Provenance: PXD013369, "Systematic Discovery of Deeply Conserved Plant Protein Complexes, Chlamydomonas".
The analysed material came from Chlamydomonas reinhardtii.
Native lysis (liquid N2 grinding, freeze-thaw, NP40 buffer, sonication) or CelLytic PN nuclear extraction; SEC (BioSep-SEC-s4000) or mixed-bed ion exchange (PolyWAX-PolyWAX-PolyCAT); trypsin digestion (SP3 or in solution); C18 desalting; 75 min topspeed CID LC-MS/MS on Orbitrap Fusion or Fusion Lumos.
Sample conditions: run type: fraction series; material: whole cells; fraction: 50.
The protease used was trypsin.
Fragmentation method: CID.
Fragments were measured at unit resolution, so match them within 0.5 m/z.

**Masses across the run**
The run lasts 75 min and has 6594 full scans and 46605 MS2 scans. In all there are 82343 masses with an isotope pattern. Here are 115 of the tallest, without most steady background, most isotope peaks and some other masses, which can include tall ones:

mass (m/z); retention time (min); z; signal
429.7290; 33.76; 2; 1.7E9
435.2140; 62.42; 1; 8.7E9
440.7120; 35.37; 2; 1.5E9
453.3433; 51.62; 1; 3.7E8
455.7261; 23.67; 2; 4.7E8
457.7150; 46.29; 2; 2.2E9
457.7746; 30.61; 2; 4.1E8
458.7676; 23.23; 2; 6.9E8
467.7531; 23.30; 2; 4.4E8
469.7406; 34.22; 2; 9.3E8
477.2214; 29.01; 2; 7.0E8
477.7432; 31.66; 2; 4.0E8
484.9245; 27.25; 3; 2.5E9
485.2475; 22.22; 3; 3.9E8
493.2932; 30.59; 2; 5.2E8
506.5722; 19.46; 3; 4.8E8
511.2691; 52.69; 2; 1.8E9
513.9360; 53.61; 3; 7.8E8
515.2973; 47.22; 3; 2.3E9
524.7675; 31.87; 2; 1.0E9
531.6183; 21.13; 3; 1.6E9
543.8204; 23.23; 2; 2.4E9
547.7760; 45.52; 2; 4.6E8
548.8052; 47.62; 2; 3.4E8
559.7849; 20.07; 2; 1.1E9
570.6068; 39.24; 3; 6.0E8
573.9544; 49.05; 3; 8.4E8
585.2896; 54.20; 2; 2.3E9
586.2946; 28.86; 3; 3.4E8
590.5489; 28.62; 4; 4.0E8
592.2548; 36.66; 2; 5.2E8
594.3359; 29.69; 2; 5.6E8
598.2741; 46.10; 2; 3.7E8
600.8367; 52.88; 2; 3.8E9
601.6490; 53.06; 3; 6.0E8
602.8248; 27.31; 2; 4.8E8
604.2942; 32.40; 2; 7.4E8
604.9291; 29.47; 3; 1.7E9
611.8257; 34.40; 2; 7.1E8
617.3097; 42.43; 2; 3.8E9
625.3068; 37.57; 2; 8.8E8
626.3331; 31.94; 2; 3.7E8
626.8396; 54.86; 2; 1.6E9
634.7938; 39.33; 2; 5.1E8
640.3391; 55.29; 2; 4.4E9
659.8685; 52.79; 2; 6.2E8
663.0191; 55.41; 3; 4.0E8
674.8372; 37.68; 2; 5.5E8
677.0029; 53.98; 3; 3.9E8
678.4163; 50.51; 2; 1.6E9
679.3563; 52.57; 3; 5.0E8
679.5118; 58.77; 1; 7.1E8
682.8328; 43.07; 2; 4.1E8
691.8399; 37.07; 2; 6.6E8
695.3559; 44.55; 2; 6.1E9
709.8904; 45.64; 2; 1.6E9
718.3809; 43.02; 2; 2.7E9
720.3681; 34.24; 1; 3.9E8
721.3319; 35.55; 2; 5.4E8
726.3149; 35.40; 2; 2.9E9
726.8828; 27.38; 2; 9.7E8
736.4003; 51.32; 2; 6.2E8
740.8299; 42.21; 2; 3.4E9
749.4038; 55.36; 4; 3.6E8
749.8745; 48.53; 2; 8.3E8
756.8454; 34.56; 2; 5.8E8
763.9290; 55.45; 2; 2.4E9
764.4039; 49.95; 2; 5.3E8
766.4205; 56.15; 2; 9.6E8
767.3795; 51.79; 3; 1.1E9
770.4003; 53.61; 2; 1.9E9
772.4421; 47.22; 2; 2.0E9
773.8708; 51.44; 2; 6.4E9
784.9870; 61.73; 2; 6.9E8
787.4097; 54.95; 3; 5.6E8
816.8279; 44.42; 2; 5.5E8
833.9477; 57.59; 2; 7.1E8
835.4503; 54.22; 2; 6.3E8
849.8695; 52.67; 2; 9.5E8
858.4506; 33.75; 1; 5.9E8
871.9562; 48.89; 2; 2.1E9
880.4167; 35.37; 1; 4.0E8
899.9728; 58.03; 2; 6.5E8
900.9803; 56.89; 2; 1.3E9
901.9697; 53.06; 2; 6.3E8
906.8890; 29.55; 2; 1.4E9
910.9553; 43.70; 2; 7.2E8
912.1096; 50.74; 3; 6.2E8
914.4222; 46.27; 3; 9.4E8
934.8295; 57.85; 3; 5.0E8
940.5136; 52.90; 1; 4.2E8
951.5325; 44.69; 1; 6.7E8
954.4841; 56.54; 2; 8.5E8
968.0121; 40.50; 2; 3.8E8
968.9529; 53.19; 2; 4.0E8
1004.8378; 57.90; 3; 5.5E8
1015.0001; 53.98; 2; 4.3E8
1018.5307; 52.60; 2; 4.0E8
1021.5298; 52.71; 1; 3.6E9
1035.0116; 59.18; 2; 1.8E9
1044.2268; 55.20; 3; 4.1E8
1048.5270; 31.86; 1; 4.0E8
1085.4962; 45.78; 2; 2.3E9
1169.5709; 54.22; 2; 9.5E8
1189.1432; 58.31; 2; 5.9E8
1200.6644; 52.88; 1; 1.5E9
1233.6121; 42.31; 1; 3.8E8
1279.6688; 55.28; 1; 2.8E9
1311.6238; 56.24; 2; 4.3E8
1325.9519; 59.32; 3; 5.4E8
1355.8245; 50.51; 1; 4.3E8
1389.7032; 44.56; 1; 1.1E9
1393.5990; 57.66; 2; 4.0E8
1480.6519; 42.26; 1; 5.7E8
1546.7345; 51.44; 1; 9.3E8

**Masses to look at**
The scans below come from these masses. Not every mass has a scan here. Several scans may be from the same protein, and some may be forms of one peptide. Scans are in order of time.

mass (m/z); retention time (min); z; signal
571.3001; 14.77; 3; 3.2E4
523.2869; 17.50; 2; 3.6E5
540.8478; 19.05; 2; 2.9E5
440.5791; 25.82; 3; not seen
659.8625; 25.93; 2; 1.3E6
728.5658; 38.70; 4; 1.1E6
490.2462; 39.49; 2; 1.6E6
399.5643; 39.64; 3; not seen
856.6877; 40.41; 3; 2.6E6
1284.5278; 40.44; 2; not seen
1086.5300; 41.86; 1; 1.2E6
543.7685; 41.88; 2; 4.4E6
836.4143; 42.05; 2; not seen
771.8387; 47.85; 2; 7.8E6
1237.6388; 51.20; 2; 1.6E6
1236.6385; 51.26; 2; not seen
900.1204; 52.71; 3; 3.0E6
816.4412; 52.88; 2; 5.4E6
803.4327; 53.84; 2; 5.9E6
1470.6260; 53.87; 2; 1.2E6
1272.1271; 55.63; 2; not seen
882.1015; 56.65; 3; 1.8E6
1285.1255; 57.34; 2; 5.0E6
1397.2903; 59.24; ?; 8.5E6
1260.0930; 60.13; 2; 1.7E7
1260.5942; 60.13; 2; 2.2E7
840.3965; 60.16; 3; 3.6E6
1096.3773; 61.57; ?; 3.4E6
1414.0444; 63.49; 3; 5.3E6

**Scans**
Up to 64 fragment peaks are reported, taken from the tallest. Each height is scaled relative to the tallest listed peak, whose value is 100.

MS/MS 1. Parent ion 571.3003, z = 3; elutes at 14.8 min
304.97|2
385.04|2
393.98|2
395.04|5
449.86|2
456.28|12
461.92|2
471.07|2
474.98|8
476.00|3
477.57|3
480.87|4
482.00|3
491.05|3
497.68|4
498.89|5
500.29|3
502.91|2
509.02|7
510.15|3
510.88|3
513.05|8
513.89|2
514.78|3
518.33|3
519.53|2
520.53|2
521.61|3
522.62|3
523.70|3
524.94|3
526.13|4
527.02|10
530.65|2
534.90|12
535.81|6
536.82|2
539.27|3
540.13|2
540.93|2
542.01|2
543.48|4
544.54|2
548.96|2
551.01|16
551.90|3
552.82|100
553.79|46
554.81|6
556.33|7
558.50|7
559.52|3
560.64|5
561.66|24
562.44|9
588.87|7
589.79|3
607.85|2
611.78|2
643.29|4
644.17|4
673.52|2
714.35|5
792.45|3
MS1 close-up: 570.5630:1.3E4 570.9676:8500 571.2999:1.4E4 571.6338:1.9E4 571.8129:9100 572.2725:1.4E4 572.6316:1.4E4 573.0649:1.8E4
Top candidate: KDEKPVTAEAGAEAPAK 90%
From: a variant or close relative of Histone H2B.3 (P54346)
Peaks accounted for: 643.29: y7 | 714.35: y8

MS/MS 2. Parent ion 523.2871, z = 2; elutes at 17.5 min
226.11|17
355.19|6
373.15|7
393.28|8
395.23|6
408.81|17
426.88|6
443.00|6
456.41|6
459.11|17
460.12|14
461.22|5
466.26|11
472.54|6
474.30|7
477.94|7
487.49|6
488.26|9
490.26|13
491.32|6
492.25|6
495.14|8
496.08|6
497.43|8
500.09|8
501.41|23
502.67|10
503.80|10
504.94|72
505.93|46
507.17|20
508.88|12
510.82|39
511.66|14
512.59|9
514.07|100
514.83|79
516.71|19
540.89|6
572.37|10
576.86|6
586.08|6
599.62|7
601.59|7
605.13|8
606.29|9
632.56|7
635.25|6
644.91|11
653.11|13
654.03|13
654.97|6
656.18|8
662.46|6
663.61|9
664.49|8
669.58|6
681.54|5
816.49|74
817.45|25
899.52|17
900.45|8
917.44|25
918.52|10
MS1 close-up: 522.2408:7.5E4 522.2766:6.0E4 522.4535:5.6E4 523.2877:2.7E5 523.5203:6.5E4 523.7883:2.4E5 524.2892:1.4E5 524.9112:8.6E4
Top candidate: KTPNPDFVK 95%
From: Uncharacterized protein (CHLRE_13g573250v5, A8HSU1)
Peaks accounted for: 393.28: y3 | 408.81: y7(2+) | 490.26: y4-18 | 514.07: precursor-18(2+) | 605.13: y5 | 635.25: b6-18 | 816.49: y7 | 817.45: y7 M+1 | 899.52: b8 | 917.44: y8 | 918.52: y8 M+1

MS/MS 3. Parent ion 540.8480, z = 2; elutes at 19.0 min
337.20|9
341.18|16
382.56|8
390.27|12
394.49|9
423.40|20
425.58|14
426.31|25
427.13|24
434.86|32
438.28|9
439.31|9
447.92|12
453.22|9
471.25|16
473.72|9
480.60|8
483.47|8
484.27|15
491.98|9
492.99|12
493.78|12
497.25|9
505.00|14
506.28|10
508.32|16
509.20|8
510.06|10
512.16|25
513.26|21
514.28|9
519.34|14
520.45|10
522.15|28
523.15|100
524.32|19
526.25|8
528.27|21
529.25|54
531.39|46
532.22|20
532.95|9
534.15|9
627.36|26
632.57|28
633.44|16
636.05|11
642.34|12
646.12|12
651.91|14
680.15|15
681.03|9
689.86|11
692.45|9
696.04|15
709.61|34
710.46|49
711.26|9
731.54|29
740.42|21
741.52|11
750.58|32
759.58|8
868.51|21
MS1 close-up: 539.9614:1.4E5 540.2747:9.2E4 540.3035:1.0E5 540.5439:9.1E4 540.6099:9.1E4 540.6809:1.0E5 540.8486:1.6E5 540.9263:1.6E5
Top candidate: LVQIVRPQK 99%
From: Uncharacterized protein (CHLRE_06g280050v5, A0A2K3DPK1)
Peaks accounted for: 341.18: b3 | 434.86: y7(2+) | 528.27: y4 | 531.39: precursor-18(2+) | 627.36: y5 | 692.45: b6-17 | 740.42: y6 | 741.52: y6 M+1 | 868.51: y7

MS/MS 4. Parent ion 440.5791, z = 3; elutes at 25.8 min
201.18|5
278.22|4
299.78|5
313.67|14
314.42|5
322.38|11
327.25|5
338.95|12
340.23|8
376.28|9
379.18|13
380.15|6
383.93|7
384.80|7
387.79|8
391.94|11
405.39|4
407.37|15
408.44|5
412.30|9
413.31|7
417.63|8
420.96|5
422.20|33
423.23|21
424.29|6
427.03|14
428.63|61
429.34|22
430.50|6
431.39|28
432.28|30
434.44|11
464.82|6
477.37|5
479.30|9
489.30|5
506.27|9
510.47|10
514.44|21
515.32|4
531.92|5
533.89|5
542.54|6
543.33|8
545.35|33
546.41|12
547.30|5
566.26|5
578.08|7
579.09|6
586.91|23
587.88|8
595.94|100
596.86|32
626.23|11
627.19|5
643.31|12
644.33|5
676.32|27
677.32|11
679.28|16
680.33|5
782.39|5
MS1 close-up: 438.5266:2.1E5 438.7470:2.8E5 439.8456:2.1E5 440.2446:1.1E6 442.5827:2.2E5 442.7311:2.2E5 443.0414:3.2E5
Top candidate: KYVDHMITLAK as its M+1 isotope 99%
From: Large ribosomal subunit protein bL17c (CHLRE_02g108850v5, A8I3M4)
Peaks accounted for: 322.38: b5(2+) | 338.95: y6(2+) | 387.79: b6(2+) | 407.37: y7(2+) | 432.28: y4 | 434.44: precursor-18(3+) | 464.82: y8(2+) | 506.27: b4 | 514.44: y9(2+) | 545.35: y5 | 546.41: y5 M+1 | 586.91: b10(2+) or y10-18(2+) | 595.94: y10(2+) | 643.31: b5 | 644.33: b5 M+1 | 676.32: y6 | 677.32: y6 M+1

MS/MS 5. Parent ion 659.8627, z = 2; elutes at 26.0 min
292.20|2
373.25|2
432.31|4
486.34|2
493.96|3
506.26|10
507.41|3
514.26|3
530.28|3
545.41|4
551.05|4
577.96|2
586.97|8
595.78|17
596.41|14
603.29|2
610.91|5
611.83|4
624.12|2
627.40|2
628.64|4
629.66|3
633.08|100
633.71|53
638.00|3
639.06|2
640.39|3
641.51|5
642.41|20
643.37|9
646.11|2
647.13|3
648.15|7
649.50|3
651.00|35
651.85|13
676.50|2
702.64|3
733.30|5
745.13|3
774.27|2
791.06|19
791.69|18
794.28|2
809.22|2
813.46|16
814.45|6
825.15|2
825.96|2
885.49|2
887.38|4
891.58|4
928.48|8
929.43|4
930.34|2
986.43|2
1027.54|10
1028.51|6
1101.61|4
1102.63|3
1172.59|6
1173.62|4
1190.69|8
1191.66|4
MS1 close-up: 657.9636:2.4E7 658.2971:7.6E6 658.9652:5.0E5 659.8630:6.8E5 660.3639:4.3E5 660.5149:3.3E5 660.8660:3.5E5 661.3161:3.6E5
Top candidate: KYVDHMITLAK 99%
From: Large ribosomal subunit protein bL17c (CHLRE_02g108850v5, A8I3M4)
Peaks accounted for: 292.20: b2 | 373.25: b3-18 | 432.31: y4 | 506.26: b4 | 507.41: b4 M+1 | 514.26: y9(2+) | 545.41: y5 | 595.78: y10(2+) | 651.00: precursor-18(2+) | 676.50: y6 | 774.27: b6 | 813.46: y7 | 814.45: y7 M+1 | 887.38: b7 | 928.48: y8 | 929.43: y8 M+1 | 1027.54: y9 | 1028.51: y9 M+1 | 1101.61: b9 | 1102.63: b9 M+1 | 1190.69: y10 | 1191.66: y10 M+1

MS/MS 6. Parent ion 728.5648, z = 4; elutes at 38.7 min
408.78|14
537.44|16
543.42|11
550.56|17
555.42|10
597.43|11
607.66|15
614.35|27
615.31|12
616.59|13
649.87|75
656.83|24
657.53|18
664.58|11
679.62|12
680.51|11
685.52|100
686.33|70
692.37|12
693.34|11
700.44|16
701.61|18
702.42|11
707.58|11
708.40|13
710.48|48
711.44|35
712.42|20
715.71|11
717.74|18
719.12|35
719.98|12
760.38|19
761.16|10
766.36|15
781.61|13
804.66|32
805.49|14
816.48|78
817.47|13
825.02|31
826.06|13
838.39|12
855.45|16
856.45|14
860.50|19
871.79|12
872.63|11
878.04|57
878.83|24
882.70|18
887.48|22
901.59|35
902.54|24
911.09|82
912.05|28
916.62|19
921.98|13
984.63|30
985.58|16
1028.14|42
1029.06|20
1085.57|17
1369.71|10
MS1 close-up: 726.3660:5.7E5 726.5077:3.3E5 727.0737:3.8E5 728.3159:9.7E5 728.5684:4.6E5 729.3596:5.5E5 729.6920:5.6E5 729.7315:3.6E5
Top candidate: YDGYDQLSM[+15.9949]GDSC[+57.0215]GIHASGAGFDKVDK as its M+2 isotope 90%
From: Uncharacterized protein (CHLRE_13g573250v5, A8HSU1)
Peaks accounted for: 550.56: y16(3+) | 614.35: b5 | 615.31: b5 M+1 | 616.59: y12(2+) | 656.83: y19(3+) | 701.61: y14(2+) | 766.36: y22(3+) | 781.61: y15(2+) | 804.66: y23(3+) | 825.02: y16(2+) | 838.39: b7-17 | 855.45: b7 | 878.04: y25(3+) | 882.70: y17(2+) | 911.09: y18(2+) | 921.98: b26(3+) | 984.63: y19(2+) | 1028.14: y20(2+)

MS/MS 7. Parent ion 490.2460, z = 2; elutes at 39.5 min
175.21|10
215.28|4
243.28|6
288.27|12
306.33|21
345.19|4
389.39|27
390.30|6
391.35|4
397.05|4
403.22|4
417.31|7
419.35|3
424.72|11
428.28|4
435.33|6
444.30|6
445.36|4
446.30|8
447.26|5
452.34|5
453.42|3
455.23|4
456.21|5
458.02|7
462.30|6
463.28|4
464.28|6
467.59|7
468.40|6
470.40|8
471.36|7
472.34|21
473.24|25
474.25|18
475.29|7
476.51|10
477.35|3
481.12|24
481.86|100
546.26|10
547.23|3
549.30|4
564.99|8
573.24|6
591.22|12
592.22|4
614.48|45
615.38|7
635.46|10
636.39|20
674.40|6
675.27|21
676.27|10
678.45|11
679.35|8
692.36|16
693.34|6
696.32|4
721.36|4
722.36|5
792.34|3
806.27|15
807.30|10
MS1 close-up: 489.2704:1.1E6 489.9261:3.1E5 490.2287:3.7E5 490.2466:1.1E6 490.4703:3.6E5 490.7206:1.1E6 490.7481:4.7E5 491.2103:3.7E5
Top candidate: DGDGFVTLR 99%
From: EF-hand domain-containing protein (CHLRE_02g111700v5, A8I368)
Peaks accounted for: 175.21: y1 | 288.27: y2 or b3 | 345.19: b4 | 389.39: y3 | 390.30: y3 M+1 | 470.40: y4-18 | 481.12: precursor-18(2+) | 573.24: b6-18 | 591.22: b6 | 592.22: b6 M+1 | 635.46: y5 | 692.36: b7 or y6

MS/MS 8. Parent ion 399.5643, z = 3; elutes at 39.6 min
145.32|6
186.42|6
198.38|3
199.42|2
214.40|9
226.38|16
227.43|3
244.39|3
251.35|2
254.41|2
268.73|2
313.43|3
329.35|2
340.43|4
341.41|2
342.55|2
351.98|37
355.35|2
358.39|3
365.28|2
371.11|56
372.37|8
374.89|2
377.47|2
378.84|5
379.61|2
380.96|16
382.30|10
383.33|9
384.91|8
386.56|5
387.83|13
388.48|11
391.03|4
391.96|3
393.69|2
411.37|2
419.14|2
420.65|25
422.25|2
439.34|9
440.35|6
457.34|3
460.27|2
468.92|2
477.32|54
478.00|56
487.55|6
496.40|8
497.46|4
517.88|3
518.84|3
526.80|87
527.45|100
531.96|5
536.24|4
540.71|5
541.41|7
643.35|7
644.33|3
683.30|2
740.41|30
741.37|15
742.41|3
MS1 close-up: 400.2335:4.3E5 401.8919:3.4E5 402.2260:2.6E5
Top candidate: GSVNVPFVHLK 99%
From: Uncharacterized protein (CHLRE_13g573250v5, A8HSU1)
Peaks accounted for: 371.11: y6(2+) | 380.96: y10(3+) | 420.65: y7(2+) | 439.34: b5-18 | 457.34: b5 | 477.32: y8(2+) | 496.40: y4 | 497.46: y4 M+1 | 526.80: y9(2+) | 643.35: y5 | 644.33: y5 M+1 | 740.41: y6 | 741.37: y6 M+1

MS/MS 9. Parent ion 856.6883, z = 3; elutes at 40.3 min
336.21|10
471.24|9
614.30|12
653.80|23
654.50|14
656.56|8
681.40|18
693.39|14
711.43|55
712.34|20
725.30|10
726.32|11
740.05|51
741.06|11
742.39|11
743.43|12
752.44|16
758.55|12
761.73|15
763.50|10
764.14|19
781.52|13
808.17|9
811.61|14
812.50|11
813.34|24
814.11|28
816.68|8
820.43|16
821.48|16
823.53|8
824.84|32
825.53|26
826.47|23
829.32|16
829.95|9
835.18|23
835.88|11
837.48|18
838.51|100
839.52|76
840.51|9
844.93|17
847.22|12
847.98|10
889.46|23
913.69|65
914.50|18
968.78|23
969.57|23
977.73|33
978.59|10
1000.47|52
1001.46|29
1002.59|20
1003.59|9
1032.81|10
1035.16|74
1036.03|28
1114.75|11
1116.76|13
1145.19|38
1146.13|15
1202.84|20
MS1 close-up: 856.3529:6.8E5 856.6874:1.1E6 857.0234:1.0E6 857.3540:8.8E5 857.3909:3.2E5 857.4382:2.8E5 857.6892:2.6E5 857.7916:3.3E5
Top candidate: YDGYDQLSM[+15.9949]GDSC[+57.0215]GIHASGAGFDK as its M+1 isotope 99%
From: Uncharacterized protein (CHLRE_13g573250v5, A8HSU1)
Peaks accounted for: 336.21: b3 | 614.30: b5 | 653.80: y13(2+) | 681.40: y7 | 711.43: y14(2+) | 725.30: b6-17 | 740.05: y15(2+) | 742.39: b6 | 752.44: y8 | 813.34: y16(2+) | 889.46: y9 | 913.69: y18(2+) | 977.73: y19(2+) | 1035.16: y20(2+) | 1116.76: y21(2+) | 1145.19: y22(2+)

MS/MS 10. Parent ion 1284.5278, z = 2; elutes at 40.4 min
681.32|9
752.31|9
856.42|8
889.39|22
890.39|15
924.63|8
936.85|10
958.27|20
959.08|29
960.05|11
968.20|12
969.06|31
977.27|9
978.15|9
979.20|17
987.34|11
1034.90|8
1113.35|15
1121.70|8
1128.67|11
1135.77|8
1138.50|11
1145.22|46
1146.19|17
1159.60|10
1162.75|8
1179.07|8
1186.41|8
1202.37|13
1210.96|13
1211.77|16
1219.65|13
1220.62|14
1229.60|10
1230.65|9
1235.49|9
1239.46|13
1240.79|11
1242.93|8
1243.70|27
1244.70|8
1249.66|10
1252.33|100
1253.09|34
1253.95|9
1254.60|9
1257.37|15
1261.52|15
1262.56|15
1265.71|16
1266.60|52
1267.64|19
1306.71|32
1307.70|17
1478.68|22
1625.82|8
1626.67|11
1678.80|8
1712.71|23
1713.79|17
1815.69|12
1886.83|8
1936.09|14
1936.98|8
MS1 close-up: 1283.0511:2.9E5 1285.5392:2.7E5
Top candidate: YDGYDQLSM[+15.9949]GDSC[+57.0215]GIHASGAGFDK as its M+1 isotope 99%
From: Uncharacterized protein (CHLRE_13g573250v5, A8HSU1)
Peaks accounted for: 681.32: y7 | 752.31: y8 | 889.39: y9 | 890.39: y9 M+1 | 1034.90: y20(2+) | 1145.22: y22(2+) | 1210.96: b23(2+) | 1219.65: y12 | 1261.52: b11 | 1262.56: b11 M+1 | 1306.71: y13 | 1307.70: y13 M+1 | 1478.68: y15 | 1625.82: y16 | 1678.80: b15 | 1712.71: y17 | 1713.79: y17 M+1 | 1815.69: b16 | 1886.83: b17

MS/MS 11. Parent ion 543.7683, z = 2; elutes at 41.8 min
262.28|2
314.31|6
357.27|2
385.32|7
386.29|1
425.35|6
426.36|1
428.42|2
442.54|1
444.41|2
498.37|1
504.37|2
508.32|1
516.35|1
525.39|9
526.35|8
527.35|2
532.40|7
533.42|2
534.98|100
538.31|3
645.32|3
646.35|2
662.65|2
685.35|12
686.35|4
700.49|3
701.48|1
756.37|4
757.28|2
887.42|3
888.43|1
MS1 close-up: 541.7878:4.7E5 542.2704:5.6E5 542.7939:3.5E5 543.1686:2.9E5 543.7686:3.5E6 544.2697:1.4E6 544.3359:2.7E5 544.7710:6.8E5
Top candidate: QAMAFLYDK 99%
From: Large ribosomal subunit protein bL17c (CHLRE_02g108850v5, A8I3M4)
Peaks accounted for: 262.28: y2 | 314.31: b3-17 | 385.32: b4-17 | 386.29: b4-17 M+1 | 425.35: y3 | 426.36: y3 M+1 | 532.40: b5-17 | 533.42: b5-17 M+1 | 534.98: precursor-18(2+) | 538.31: y4 | 645.32: b6-17 | 646.35: b6-17 M+1 | 685.35: y5 | 686.35: y5 M+1 | 756.37: y6 | 757.28: y6 M+1 | 887.42: y7 | 888.43: y7 M+1

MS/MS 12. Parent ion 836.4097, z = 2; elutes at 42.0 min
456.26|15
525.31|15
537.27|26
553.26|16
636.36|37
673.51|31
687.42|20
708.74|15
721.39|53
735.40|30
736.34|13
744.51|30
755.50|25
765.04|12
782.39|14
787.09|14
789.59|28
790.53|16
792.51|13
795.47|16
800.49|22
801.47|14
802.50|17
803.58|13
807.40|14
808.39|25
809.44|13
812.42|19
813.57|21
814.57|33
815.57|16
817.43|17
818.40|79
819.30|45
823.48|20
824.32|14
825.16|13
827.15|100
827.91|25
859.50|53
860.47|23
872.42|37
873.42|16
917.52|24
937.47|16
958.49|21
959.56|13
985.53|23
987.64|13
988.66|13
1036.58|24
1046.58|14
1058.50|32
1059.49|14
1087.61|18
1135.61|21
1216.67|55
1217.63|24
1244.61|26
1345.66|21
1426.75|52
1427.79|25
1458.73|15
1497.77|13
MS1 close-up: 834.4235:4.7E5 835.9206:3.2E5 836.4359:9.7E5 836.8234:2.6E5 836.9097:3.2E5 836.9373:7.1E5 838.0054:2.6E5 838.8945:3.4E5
Top candidate: ALAATGEWHVVMAC[+57.0215]R 99%
From: Protochlorophyllide reductase, chloroplastic (PORA, Q39617)
Peaks accounted for: 537.27: y4 | 636.36: y5 | 673.51: y11(2+) | 735.40: y6 | 736.34: y6 M+1 | 744.51: y13(2+) | 782.39: b8-18 | 800.49: b8 | 801.47: b8 M+1 | 827.15: precursor-18(2+) | 872.42: y7 | 873.42: y7 M+1 | 937.47: b9 | 1036.58: b10 | 1058.50: y8 | 1059.49: y8 M+1 | 1135.61: b11 | 1244.61: y10 | 1345.66: y11 | 1497.77: b14

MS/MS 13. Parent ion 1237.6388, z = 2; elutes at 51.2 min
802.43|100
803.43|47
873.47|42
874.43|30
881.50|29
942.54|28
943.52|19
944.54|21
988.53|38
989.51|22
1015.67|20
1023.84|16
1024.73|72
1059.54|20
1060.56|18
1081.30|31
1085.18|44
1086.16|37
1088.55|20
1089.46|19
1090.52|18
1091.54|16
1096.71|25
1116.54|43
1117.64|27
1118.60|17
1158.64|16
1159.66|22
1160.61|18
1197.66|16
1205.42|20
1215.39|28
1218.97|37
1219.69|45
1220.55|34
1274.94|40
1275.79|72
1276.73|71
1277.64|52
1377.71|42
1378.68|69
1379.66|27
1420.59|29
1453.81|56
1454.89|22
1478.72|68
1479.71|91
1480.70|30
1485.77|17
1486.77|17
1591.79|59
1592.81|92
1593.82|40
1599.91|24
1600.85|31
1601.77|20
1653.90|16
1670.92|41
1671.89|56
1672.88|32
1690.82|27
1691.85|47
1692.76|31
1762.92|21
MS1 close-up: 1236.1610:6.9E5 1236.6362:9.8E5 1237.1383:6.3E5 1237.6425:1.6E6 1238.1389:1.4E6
Top candidate: GLAALPTSAVLTTC[+57.0215]GADAPSASELAK as its M+2 isotope 90%
From: Nucleotide-diphospho-sugar transferase domain-containing protein (CHLRE_13g573700v5, A0A2K3CZV2)
Peaks accounted for: 802.43: y8 | 803.43: y8 M+1 | 873.47: y9 | 874.43: y9 M+1 | 881.50: b10 | 988.53: y10 | 989.51: y10 M+1 | 1059.54: y11 | 1116.54: y12 | 1117.64: y12 M+1 | 1377.71: y14 | 1478.72: y15 | 1591.79: y16 | 1599.91: b17 | 1670.92: b18 | 1690.82: y17

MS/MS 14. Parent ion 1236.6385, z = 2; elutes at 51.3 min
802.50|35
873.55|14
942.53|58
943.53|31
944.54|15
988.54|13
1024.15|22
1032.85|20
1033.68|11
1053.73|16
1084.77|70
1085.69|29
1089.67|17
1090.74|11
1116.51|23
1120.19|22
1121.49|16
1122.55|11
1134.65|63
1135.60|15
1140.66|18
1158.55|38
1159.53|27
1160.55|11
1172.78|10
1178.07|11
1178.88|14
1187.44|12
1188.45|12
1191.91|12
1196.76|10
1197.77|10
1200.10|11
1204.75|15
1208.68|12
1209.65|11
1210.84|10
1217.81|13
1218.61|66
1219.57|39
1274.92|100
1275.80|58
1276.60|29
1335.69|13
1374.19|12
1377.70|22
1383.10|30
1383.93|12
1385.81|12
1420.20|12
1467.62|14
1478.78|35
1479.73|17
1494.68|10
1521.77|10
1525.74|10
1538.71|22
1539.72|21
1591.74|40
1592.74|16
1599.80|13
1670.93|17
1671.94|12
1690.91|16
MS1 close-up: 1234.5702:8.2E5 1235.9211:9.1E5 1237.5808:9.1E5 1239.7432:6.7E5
Top candidate: GLAALPTSAVLTTC[+57.0215]GADAPSASELAK 90%
From: Nucleotide-diphospho-sugar transferase domain-containing protein (CHLRE_13g573700v5, A0A2K3CZV2)
Peaks accounted for: 802.50: y8 | 873.55: y9 | 988.54: y10 | 1024.15: y21(2+) | 1116.51: y12 | 1196.76: b13 | 1276.60: y13 | 1377.70: y14 | 1385.81: a15 | 1478.78: y15 | 1479.73: y15 M+1 | 1591.74: y16 | 1592.74: y16 M+1 | 1599.80: b17 | 1670.93: b18 | 1671.94: b18 M+1 | 1690.91: y17

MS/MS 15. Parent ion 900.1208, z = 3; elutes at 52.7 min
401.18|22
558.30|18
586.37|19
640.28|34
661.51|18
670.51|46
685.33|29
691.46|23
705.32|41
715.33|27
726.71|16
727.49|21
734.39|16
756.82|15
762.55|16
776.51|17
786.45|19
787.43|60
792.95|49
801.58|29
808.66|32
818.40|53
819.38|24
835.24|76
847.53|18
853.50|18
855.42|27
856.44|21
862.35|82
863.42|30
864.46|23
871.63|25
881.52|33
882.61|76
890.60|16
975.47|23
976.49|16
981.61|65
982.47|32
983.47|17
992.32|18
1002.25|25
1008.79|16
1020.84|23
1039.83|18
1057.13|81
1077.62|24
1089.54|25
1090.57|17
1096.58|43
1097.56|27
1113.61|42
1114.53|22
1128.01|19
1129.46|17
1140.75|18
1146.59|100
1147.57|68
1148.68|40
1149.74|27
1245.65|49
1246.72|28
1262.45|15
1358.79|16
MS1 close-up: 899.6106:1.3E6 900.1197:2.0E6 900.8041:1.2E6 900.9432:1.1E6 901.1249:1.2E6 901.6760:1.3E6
Top candidate: RQAMAFLYDKDLVGNLFENAPER as its M+1 isotope 99%
From: Large ribosomal subunit protein bL17c (CHLRE_02g108850v5, A8I3M4)
Peaks accounted for: 401.18: y3 | 558.30: b5 | 586.37: y5 | 661.51: b11-18(2+) | 670.51: b11(2+) | 705.32: b6 | 715.33: y6 | 776.51: b13(2+) | 801.58: y14(2+) | 818.40: b7 | 819.38: b7 M+1 | 862.35: y7 | 863.42: y7 M+1 | 975.47: y8 | 976.49: y8 M+1 | 981.61: b8 | 982.47: b8 M+1 | 992.32: b17(2+) | 1089.54: y9 | 1090.57: y9 M+1 | 1096.58: b9 | 1097.56: b9 M+1 | 1113.61: b19(2+) | 1146.59: y10 | 1147.57: y10 M+1 | 1245.65: y11 | 1246.72: y11 M+1 | 1358.79: y12

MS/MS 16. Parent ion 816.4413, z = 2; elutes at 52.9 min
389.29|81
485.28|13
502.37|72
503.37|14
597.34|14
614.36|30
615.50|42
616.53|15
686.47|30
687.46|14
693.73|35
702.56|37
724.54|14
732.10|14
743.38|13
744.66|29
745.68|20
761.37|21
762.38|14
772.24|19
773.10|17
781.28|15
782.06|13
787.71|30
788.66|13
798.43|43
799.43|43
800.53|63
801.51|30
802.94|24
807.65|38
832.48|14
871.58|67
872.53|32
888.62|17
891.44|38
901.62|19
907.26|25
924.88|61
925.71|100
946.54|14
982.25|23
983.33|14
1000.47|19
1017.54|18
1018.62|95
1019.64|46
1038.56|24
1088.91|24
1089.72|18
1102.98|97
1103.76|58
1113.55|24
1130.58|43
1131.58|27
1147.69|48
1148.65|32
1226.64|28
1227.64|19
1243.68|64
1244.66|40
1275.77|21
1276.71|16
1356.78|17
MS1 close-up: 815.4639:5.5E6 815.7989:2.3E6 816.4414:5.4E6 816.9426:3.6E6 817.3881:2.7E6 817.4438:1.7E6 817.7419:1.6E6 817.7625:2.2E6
Top candidate: LDQQEFANALILTR 99%
From: EF-hand domain-containing protein (CHLRE_02g111700v5, A8I368)
Peaks accounted for: 389.29: y3 | 485.28: b4 | 502.37: y4 | 503.37: y4 M+1 | 597.34: b5-17 | 614.36: b5 | 615.50: y5 | 616.53: y5 M+1 | 686.47: y6 | 687.46: y6 M+1 | 702.56: y12(2+) | 743.38: b6-18 | 761.37: b6 | 800.53: y7 | 801.51: y7 M+1 | 807.65: precursor-18(2+) | 832.48: b7 | 871.58: y8 | 872.53: y8 M+1 | 946.54: b8 | 1000.47: b9-17 | 1017.54: b9 | 1018.62: y9 | 1019.64: y9 M+1 | 1113.55: b10-17 | 1130.58: b10 | 1131.58: b10 M+1 | 1147.69: y10 | 1148.65: y10 M+1 | 1226.64: b11-17 | 1227.64: b11-17 M+1 | 1243.68: b11 | 1244.66: b11 M+1 | 1275.77: y11 | 1276.71: y11 M+1 | 1356.78: b12

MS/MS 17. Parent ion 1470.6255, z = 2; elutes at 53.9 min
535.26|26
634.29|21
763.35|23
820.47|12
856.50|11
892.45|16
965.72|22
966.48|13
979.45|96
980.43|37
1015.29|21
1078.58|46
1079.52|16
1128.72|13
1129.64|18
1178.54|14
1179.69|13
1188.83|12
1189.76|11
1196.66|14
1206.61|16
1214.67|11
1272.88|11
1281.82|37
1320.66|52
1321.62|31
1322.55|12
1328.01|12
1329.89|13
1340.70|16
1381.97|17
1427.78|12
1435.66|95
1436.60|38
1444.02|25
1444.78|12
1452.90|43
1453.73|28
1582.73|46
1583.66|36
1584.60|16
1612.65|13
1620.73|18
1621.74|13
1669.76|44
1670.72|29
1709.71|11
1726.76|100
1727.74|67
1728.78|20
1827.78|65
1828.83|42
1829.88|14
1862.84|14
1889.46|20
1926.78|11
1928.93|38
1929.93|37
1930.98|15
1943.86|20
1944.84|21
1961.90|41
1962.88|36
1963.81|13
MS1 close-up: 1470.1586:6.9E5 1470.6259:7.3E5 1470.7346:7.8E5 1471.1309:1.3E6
Top candidate: SGAYWSWSSTTGSFDNQVSEEVADDSK 99%
From: Protochlorophyllide reductase, chloroplastic (PORA, Q39617)
Peaks accounted for: 535.26: y5 | 634.29: b6-18 or y6 | 763.35: y7 | 820.47: b7-18 | 892.45: y8 | 979.45: y9 | 980.43: y9 M+1 | 1078.58: y10 | 1079.52: y10 M+1 | 1188.83: y22(2+) | 1196.66: b11-18 | 1206.61: y11 | 1214.67: b11 | 1281.82: y23(2+) | 1320.66: y12 | 1321.62: y12 M+1 | 1435.66: y13 | 1436.60: y13 M+1 | 1582.73: y14 | 1583.66: y14 M+1 | 1620.73: b15 | 1621.74: b15 M+1 | 1669.76: y15 | 1670.72: y15 M+1 | 1709.71: y16-17 | 1726.76: y16 | 1727.74: y16 M+1 | 1827.78: y17 | 1828.83: y17 M+1 | 1862.84: b17 | 1928.93: y18 | 1929.93: y18 M+1 | 1943.86: b18-18 | 1961.90: b18 | 1962.88: b18 M+1

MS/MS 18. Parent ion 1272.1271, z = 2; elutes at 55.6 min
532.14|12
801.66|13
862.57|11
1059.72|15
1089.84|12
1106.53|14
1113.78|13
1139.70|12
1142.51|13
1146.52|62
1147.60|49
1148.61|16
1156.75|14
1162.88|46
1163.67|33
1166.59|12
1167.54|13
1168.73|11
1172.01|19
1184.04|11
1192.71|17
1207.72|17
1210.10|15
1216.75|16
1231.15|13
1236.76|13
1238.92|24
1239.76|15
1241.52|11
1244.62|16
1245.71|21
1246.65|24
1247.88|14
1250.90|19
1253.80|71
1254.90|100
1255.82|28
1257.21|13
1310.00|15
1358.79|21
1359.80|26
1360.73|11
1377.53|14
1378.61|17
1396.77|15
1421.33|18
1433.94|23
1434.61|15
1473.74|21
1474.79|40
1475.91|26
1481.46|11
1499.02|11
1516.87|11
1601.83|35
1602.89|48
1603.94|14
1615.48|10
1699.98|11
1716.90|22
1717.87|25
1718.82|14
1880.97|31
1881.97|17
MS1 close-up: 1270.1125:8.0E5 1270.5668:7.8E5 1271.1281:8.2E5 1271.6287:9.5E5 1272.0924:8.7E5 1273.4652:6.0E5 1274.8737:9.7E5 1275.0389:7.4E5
Top candidate: QAMAFLYDKDLVGNLFENAPER as its M+2 isotope 70%; or QAMAFLYDKDLVGN[+0.9840]LFENAPER as its M+1 isotope 15%; or another sequence or form 15%
The 1 Da shift has two readings: isotope or deamidation.
From: Large ribosomal subunit protein bL17c (CHLRE_02g108850v5, A8I3M4)
Fragments explained for the leading candidate: 801.66: y14(2+) | 862.57: y7 | 1146.52: y10 | 1147.60: y10 M+1 | 1166.59: b10-17 | 1245.71: y11 | 1358.79: y12 | 1378.61: b12-17 | 1473.74: y13 | 1601.83: y14 | 1716.90: y15 | 1717.87: y15 M+1

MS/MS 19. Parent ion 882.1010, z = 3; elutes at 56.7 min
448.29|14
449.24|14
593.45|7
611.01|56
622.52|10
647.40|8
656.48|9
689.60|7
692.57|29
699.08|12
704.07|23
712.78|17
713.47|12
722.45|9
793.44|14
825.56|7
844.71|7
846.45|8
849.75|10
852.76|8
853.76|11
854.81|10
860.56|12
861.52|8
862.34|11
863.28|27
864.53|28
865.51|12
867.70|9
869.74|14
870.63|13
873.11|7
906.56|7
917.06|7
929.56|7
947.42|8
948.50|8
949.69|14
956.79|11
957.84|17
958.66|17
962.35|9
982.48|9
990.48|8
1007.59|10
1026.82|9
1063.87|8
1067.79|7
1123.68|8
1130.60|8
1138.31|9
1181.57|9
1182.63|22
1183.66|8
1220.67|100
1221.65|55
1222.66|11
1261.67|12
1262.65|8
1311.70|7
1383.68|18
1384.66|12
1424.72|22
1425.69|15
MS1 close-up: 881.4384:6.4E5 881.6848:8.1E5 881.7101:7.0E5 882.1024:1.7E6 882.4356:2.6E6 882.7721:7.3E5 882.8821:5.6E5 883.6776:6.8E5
Top candidate: FHDATGITFASLYPGC[+57.0215]IAETGLFR 90%
From: Protochlorophyllide reductase, chloroplastic (PORA, Q39617)
Peaks accounted for: 593.45: y5 | 611.01: y11(2+) | 622.52: b12-18(2+) | 692.57: y12(2+) | 704.07: b13-18(2+) | 712.78: b13(2+) | 722.45: y6 | 793.44: y7 | 825.56: b8-18 | 906.56: y8 | 990.48: b9 | 1026.82: b19(2+) | 1123.68: y10 | 1130.60: b11-18 | 1220.67: y11 | 1221.65: y11 M+1 | 1261.67: b12 | 1262.65: b12 M+1 | 1383.68: y12 | 1384.66: y12 M+1 | 1424.72: b13 | 1425.69: b13 M+1

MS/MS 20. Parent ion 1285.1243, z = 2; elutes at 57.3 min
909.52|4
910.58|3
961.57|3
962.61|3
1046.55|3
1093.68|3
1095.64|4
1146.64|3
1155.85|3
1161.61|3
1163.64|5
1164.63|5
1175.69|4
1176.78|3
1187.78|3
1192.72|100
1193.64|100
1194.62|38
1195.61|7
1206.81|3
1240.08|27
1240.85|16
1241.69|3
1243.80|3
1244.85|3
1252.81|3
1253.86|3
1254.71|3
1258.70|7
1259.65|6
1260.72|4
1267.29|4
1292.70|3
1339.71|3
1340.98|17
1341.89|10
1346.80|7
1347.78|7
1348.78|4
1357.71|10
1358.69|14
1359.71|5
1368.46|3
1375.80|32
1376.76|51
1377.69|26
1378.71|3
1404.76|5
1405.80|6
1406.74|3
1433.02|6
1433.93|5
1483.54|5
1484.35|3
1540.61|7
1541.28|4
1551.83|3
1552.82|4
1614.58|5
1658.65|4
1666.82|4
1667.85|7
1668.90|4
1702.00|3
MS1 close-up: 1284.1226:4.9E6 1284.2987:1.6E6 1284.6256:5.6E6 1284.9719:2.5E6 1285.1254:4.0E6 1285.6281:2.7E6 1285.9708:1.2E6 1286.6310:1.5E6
Top candidate: TSQAVAEDVDFLVPGEGQLDFAMK as its M+2 isotope 90%
From: EF-hand domain-containing protein (CHLRE_02g111700v5, A8I368)
Peaks accounted for: 909.52: y8 | 1095.64: y10 | 1146.64: b11-17 | 1163.64: b11 | 1164.63: b11 M+1 | 1175.69: y11-17 | 1176.78: y11-17 M+1 | 1192.72: y11 | 1258.70: b12-18 | 1357.71: b13-18 | 1358.69: b13-17 | 1359.71: b13-17 M+1 | 1375.80: b13 | 1404.76: y13 | 1551.83: y14 | 1666.82: y15

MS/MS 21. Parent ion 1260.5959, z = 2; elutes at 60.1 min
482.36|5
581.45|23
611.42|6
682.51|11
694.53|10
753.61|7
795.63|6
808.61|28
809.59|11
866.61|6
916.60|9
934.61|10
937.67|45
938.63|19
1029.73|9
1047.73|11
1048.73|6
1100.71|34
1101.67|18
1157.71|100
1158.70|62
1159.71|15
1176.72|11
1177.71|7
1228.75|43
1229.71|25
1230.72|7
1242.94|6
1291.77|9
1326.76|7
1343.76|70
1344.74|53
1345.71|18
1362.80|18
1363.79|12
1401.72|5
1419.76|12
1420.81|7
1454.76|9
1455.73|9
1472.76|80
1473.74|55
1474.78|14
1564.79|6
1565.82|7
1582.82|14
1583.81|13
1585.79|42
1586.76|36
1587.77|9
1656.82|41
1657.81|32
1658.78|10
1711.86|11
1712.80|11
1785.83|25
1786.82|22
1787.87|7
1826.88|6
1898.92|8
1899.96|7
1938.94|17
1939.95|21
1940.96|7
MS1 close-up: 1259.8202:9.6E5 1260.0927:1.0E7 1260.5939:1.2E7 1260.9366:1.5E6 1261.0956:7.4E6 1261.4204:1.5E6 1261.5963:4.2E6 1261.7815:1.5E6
Top candidate: AYSIDALEALEDAGYENLC[+57.0215]FVR as its M+1 isotope 99%
From: Uncharacterized protein (CHLRE_13g573250v5, A8HSU1)
Peaks accounted for: 581.45: y4 | 694.53: y5 | 808.61: y6 | 809.59: y6 M+1 | 916.60: b9-18 | 934.61: b9 | 937.67: y7 | 938.63: y7 M+1 | 1029.73: b10-18 | 1047.73: b10 | 1048.73: b10 M+1 | 1100.71: y8 | 1101.67: y8 M+1 | 1157.71: y9 | 1158.70: y9 M+1 | 1176.72: b11 | 1177.71: b11 M+1 | 1228.75: y10 | 1229.71: y10 M+1 | 1291.77: b12 | 1326.76: y11-17 | 1343.76: y11 | 1344.74: y11 M+1 | 1362.80: b13 | 1363.79: b13 M+1 | 1401.72: b14-18 | 1419.76: b14 | 1420.81: b14 M+1 | 1454.76: y12-18 | 1455.73: y12-17 | 1472.76: y12 | 1473.74: y12 M+1 | 1564.79: b15-18 | 1565.82: b15-17 | 1582.82: b15 | 1583.81: b15 M+1 | 1585.79: y13 | 1586.76: y13 M+1 | 1656.82: y14 | 1657.81: y14 M+1 | 1711.86: b16 | 1712.80: b16 M+1 | 1785.83: y15 | 1786.82: y15 M+1 | 1898.92: y16 | 1899.96: y16 M+1 | 1938.94: b18 | 1939.95: b18 M+1

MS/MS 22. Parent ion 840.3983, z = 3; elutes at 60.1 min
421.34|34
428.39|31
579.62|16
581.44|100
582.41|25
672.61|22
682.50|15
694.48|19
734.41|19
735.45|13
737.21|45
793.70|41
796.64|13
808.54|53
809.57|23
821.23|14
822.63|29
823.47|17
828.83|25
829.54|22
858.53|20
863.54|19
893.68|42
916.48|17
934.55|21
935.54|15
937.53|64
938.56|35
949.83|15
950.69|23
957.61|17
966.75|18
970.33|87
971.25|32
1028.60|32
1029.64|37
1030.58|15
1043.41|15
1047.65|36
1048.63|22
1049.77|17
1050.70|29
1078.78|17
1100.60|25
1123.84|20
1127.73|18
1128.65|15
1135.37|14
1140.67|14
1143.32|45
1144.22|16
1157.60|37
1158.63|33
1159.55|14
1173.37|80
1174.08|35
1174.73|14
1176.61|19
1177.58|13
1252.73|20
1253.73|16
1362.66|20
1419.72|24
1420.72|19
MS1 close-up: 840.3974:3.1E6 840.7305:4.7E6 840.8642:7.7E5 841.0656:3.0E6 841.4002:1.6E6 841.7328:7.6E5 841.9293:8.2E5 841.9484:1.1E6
Top candidate: AYSIDALEALEDAGYENLC[+57.0215]FVR 99%
From: Uncharacterized protein (CHLRE_13g573250v5, A8HSU1)
Peaks accounted for: 421.34: y3 | 581.44: y4 | 582.41: y4 M+1 | 672.61: y11(2+) | 694.48: y5 | 734.41: b7 | 737.21: y12(2+) | 793.70: y13(2+) | 808.54: y6 | 809.57: y6 M+1 | 828.83: y14(2+) | 863.54: b8 | 893.68: y15(2+) | 916.48: b9-18 | 934.55: b9 | 935.54: b9 M+1 | 937.53: y7 | 938.56: y7 M+1 | 970.33: b18(2+) | 1029.64: b10-18 | 1030.58: b10-18 M+1 | 1047.65: b10 | 1048.63: b10 M+1 | 1100.60: y8 | 1123.84: b20(2+) | 1143.32: y20(2+) | 1157.60: y9 | 1158.63: y9 M+1 | 1173.37: b21(2+) | 1176.61: b11 | 1177.58: b11 M+1 | 1362.66: b13 | 1419.72: b14 | 1420.72: b14 M+1

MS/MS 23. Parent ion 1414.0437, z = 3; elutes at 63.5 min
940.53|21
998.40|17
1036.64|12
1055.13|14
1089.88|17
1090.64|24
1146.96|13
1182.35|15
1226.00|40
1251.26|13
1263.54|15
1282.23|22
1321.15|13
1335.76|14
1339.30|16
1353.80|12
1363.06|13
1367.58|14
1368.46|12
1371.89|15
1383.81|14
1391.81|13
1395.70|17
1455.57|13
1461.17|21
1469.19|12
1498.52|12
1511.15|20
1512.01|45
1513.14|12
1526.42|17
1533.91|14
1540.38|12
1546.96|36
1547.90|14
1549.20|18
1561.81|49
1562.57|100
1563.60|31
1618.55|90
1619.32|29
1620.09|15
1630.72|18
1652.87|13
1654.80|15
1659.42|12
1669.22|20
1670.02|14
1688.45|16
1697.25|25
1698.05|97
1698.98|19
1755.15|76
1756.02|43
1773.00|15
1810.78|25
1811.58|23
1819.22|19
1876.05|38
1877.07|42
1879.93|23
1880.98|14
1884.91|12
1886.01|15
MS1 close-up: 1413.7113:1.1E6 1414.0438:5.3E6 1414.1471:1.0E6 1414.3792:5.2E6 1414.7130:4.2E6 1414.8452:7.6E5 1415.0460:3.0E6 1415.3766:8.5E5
Top candidate: LFDLNQDGTLTTDELLSAIALDGAVSDDAIDKDVVSVFDK as its M+1 isotope 98%
From: EF-hand domain-containing protein (CHLRE_02g111700v5, A8I368)
Peaks accounted for: 940.53: y18(2+) | 1036.64: y9 | 1146.96: y22(2+) | 1182.35: y23(2+) | 1226.00: y24(2+) | 1251.26: y36(3+) | 1282.23: y25(2+) | 1335.76: y12 | 1461.17: y28(2+) | 1511.15: y29(2+) | 1561.81: y30(2+) | 1618.55: y31(2+) | 1652.87: y15 | 1669.22: y32(2+) | 1697.25: y33(2+) | 1755.15: y34(2+) | 1819.22: y35(2+) | 1876.05: y36(2+) | 1879.93: y18 | 1880.98: y18 M+1

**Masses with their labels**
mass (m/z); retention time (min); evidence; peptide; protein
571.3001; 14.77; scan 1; KDEKPVTAEAGAEAPAK; a variant or close relative of Histone H2B.3 (P54346)
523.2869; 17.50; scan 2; KTPNPDFVK; Uncharacterized protein (A8HSU1)
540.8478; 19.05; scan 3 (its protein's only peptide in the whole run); LVQIVRPQK; Uncharacterized protein (A0A2K3DPK1) (rests on one peptide)
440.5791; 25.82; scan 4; KYVDHMITLAK as its M+1 isotope; Large ribosomal subunit protein bL17c (A8I3M4)
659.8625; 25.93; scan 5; KYVDHMITLAK; Large ribosomal subunit protein bL17c (A8I3M4)
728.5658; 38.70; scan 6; YDGYDQLSM[+15.9949]GDSC[+57.0215]GIHASGAGFDKVDK as its M+2 isotope; Uncharacterized protein (A8HSU1)
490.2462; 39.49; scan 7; DGDGFVTLR; EF-hand domain-containing protein (A8I368)
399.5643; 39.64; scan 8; GSVNVPFVHLK; Uncharacterized protein (A8HSU1)
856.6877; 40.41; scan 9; YDGYDQLSM[+15.9949]GDSC[+57.0215]GIHASGAGFDK as its M+1 isotope; Uncharacterized protein (A8HSU1)
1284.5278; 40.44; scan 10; YDGYDQLSM[+15.9949]GDSC[+57.0215]GIHASGAGFDK as its M+1 isotope; Uncharacterized protein (A8HSU1)
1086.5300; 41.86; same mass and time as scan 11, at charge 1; QAMAFLYDK; Large ribosomal subunit protein bL17c (A8I3M4)
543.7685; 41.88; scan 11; QAMAFLYDK; Large ribosomal subunit protein bL17c (A8I3M4)
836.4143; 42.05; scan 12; ALAATGEWHVVMAC[+57.0215]R; PORA
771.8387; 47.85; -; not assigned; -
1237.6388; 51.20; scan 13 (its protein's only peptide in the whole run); GLAALPTSAVLTTC[+57.0215]GADAPSASELAK as its M+2 isotope; Nucleotide-diphospho-sugar transferase domain-containing protein (A0A2K3CZV2) (rests on one peptide)
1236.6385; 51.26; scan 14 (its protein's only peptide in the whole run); GLAALPTSAVLTTC[+57.0215]GADAPSASELAK; Nucleotide-diphospho-sugar transferase domain-containing protein (A0A2K3CZV2) (rests on one peptide)
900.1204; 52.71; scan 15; RQAMAFLYDKDLVGNLFENAPER as its M+1 isotope; Large ribosomal subunit protein bL17c (A8I3M4)
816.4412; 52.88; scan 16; LDQQEFANALILTR; EF-hand domain-containing protein (A8I368)
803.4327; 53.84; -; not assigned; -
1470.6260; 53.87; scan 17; SGAYWSWSSTTGSFDNQVSEEVADDSK; PORA
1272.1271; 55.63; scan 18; QAMAFLYDKDLVGNLFENAPER as its M+2 isotope (uncertain); Large ribosomal subunit protein bL17c (A8I3M4)
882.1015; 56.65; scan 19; FHDATGITFASLYPGC[+57.0215]IAETGLFR; PORA
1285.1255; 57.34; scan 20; TSQAVAEDVDFLVPGEGQLDFAMK as its M+2 isotope; EF-hand domain-containing protein (A8I368)
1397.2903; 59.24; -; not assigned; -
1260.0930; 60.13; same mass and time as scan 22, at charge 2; AYSIDALEALEDAGYENLC[+57.0215]FVR; Uncharacterized protein (A8HSU1)
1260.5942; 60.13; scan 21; AYSIDALEALEDAGYENLC[+57.0215]FVR as its M+1 isotope; Uncharacterized protein (A8HSU1)
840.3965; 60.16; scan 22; AYSIDALEALEDAGYENLC[+57.0215]FVR; Uncharacterized protein (A8HSU1)
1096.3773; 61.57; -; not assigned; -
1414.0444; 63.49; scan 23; LFDLNQDGTLTTDELLSAIALDGAVSDDAIDKDVVSVFDK as its M+1 isotope; EF-hand domain-containing protein (A8I368)

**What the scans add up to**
- Scans 2, 6, 8, 9, 10, 21 and 22: 5 peptides of Uncharacterized protein (CHLRE_13g573250v5, A8HSU1). These scans cover residues 95-105, 119-127, 149-170 and 196-222 of its 231 residues.
- Scans 4, 5, 11, 15 and 18: 4 peptides of Large ribosomal subunit protein bL17c (CHLRE_02g108850v5, A8I3M4). These scans cover residues 102-112 and 120-142 of its 173 residues.
- Scans 7, 16, 20 and 23: 4 peptides of EF-hand domain-containing protein (CHLRE_02g111700v5, A8I368). These scans cover residues 87-159 and 193-206 of its 212 residues.
- Scans 12, 17 and 19: 3 peptides of Protochlorophyllide reductase, chloroplastic (PORA, Q39617). These scans cover residues 104-118, 289-312 and 355-381 of its 397 residues.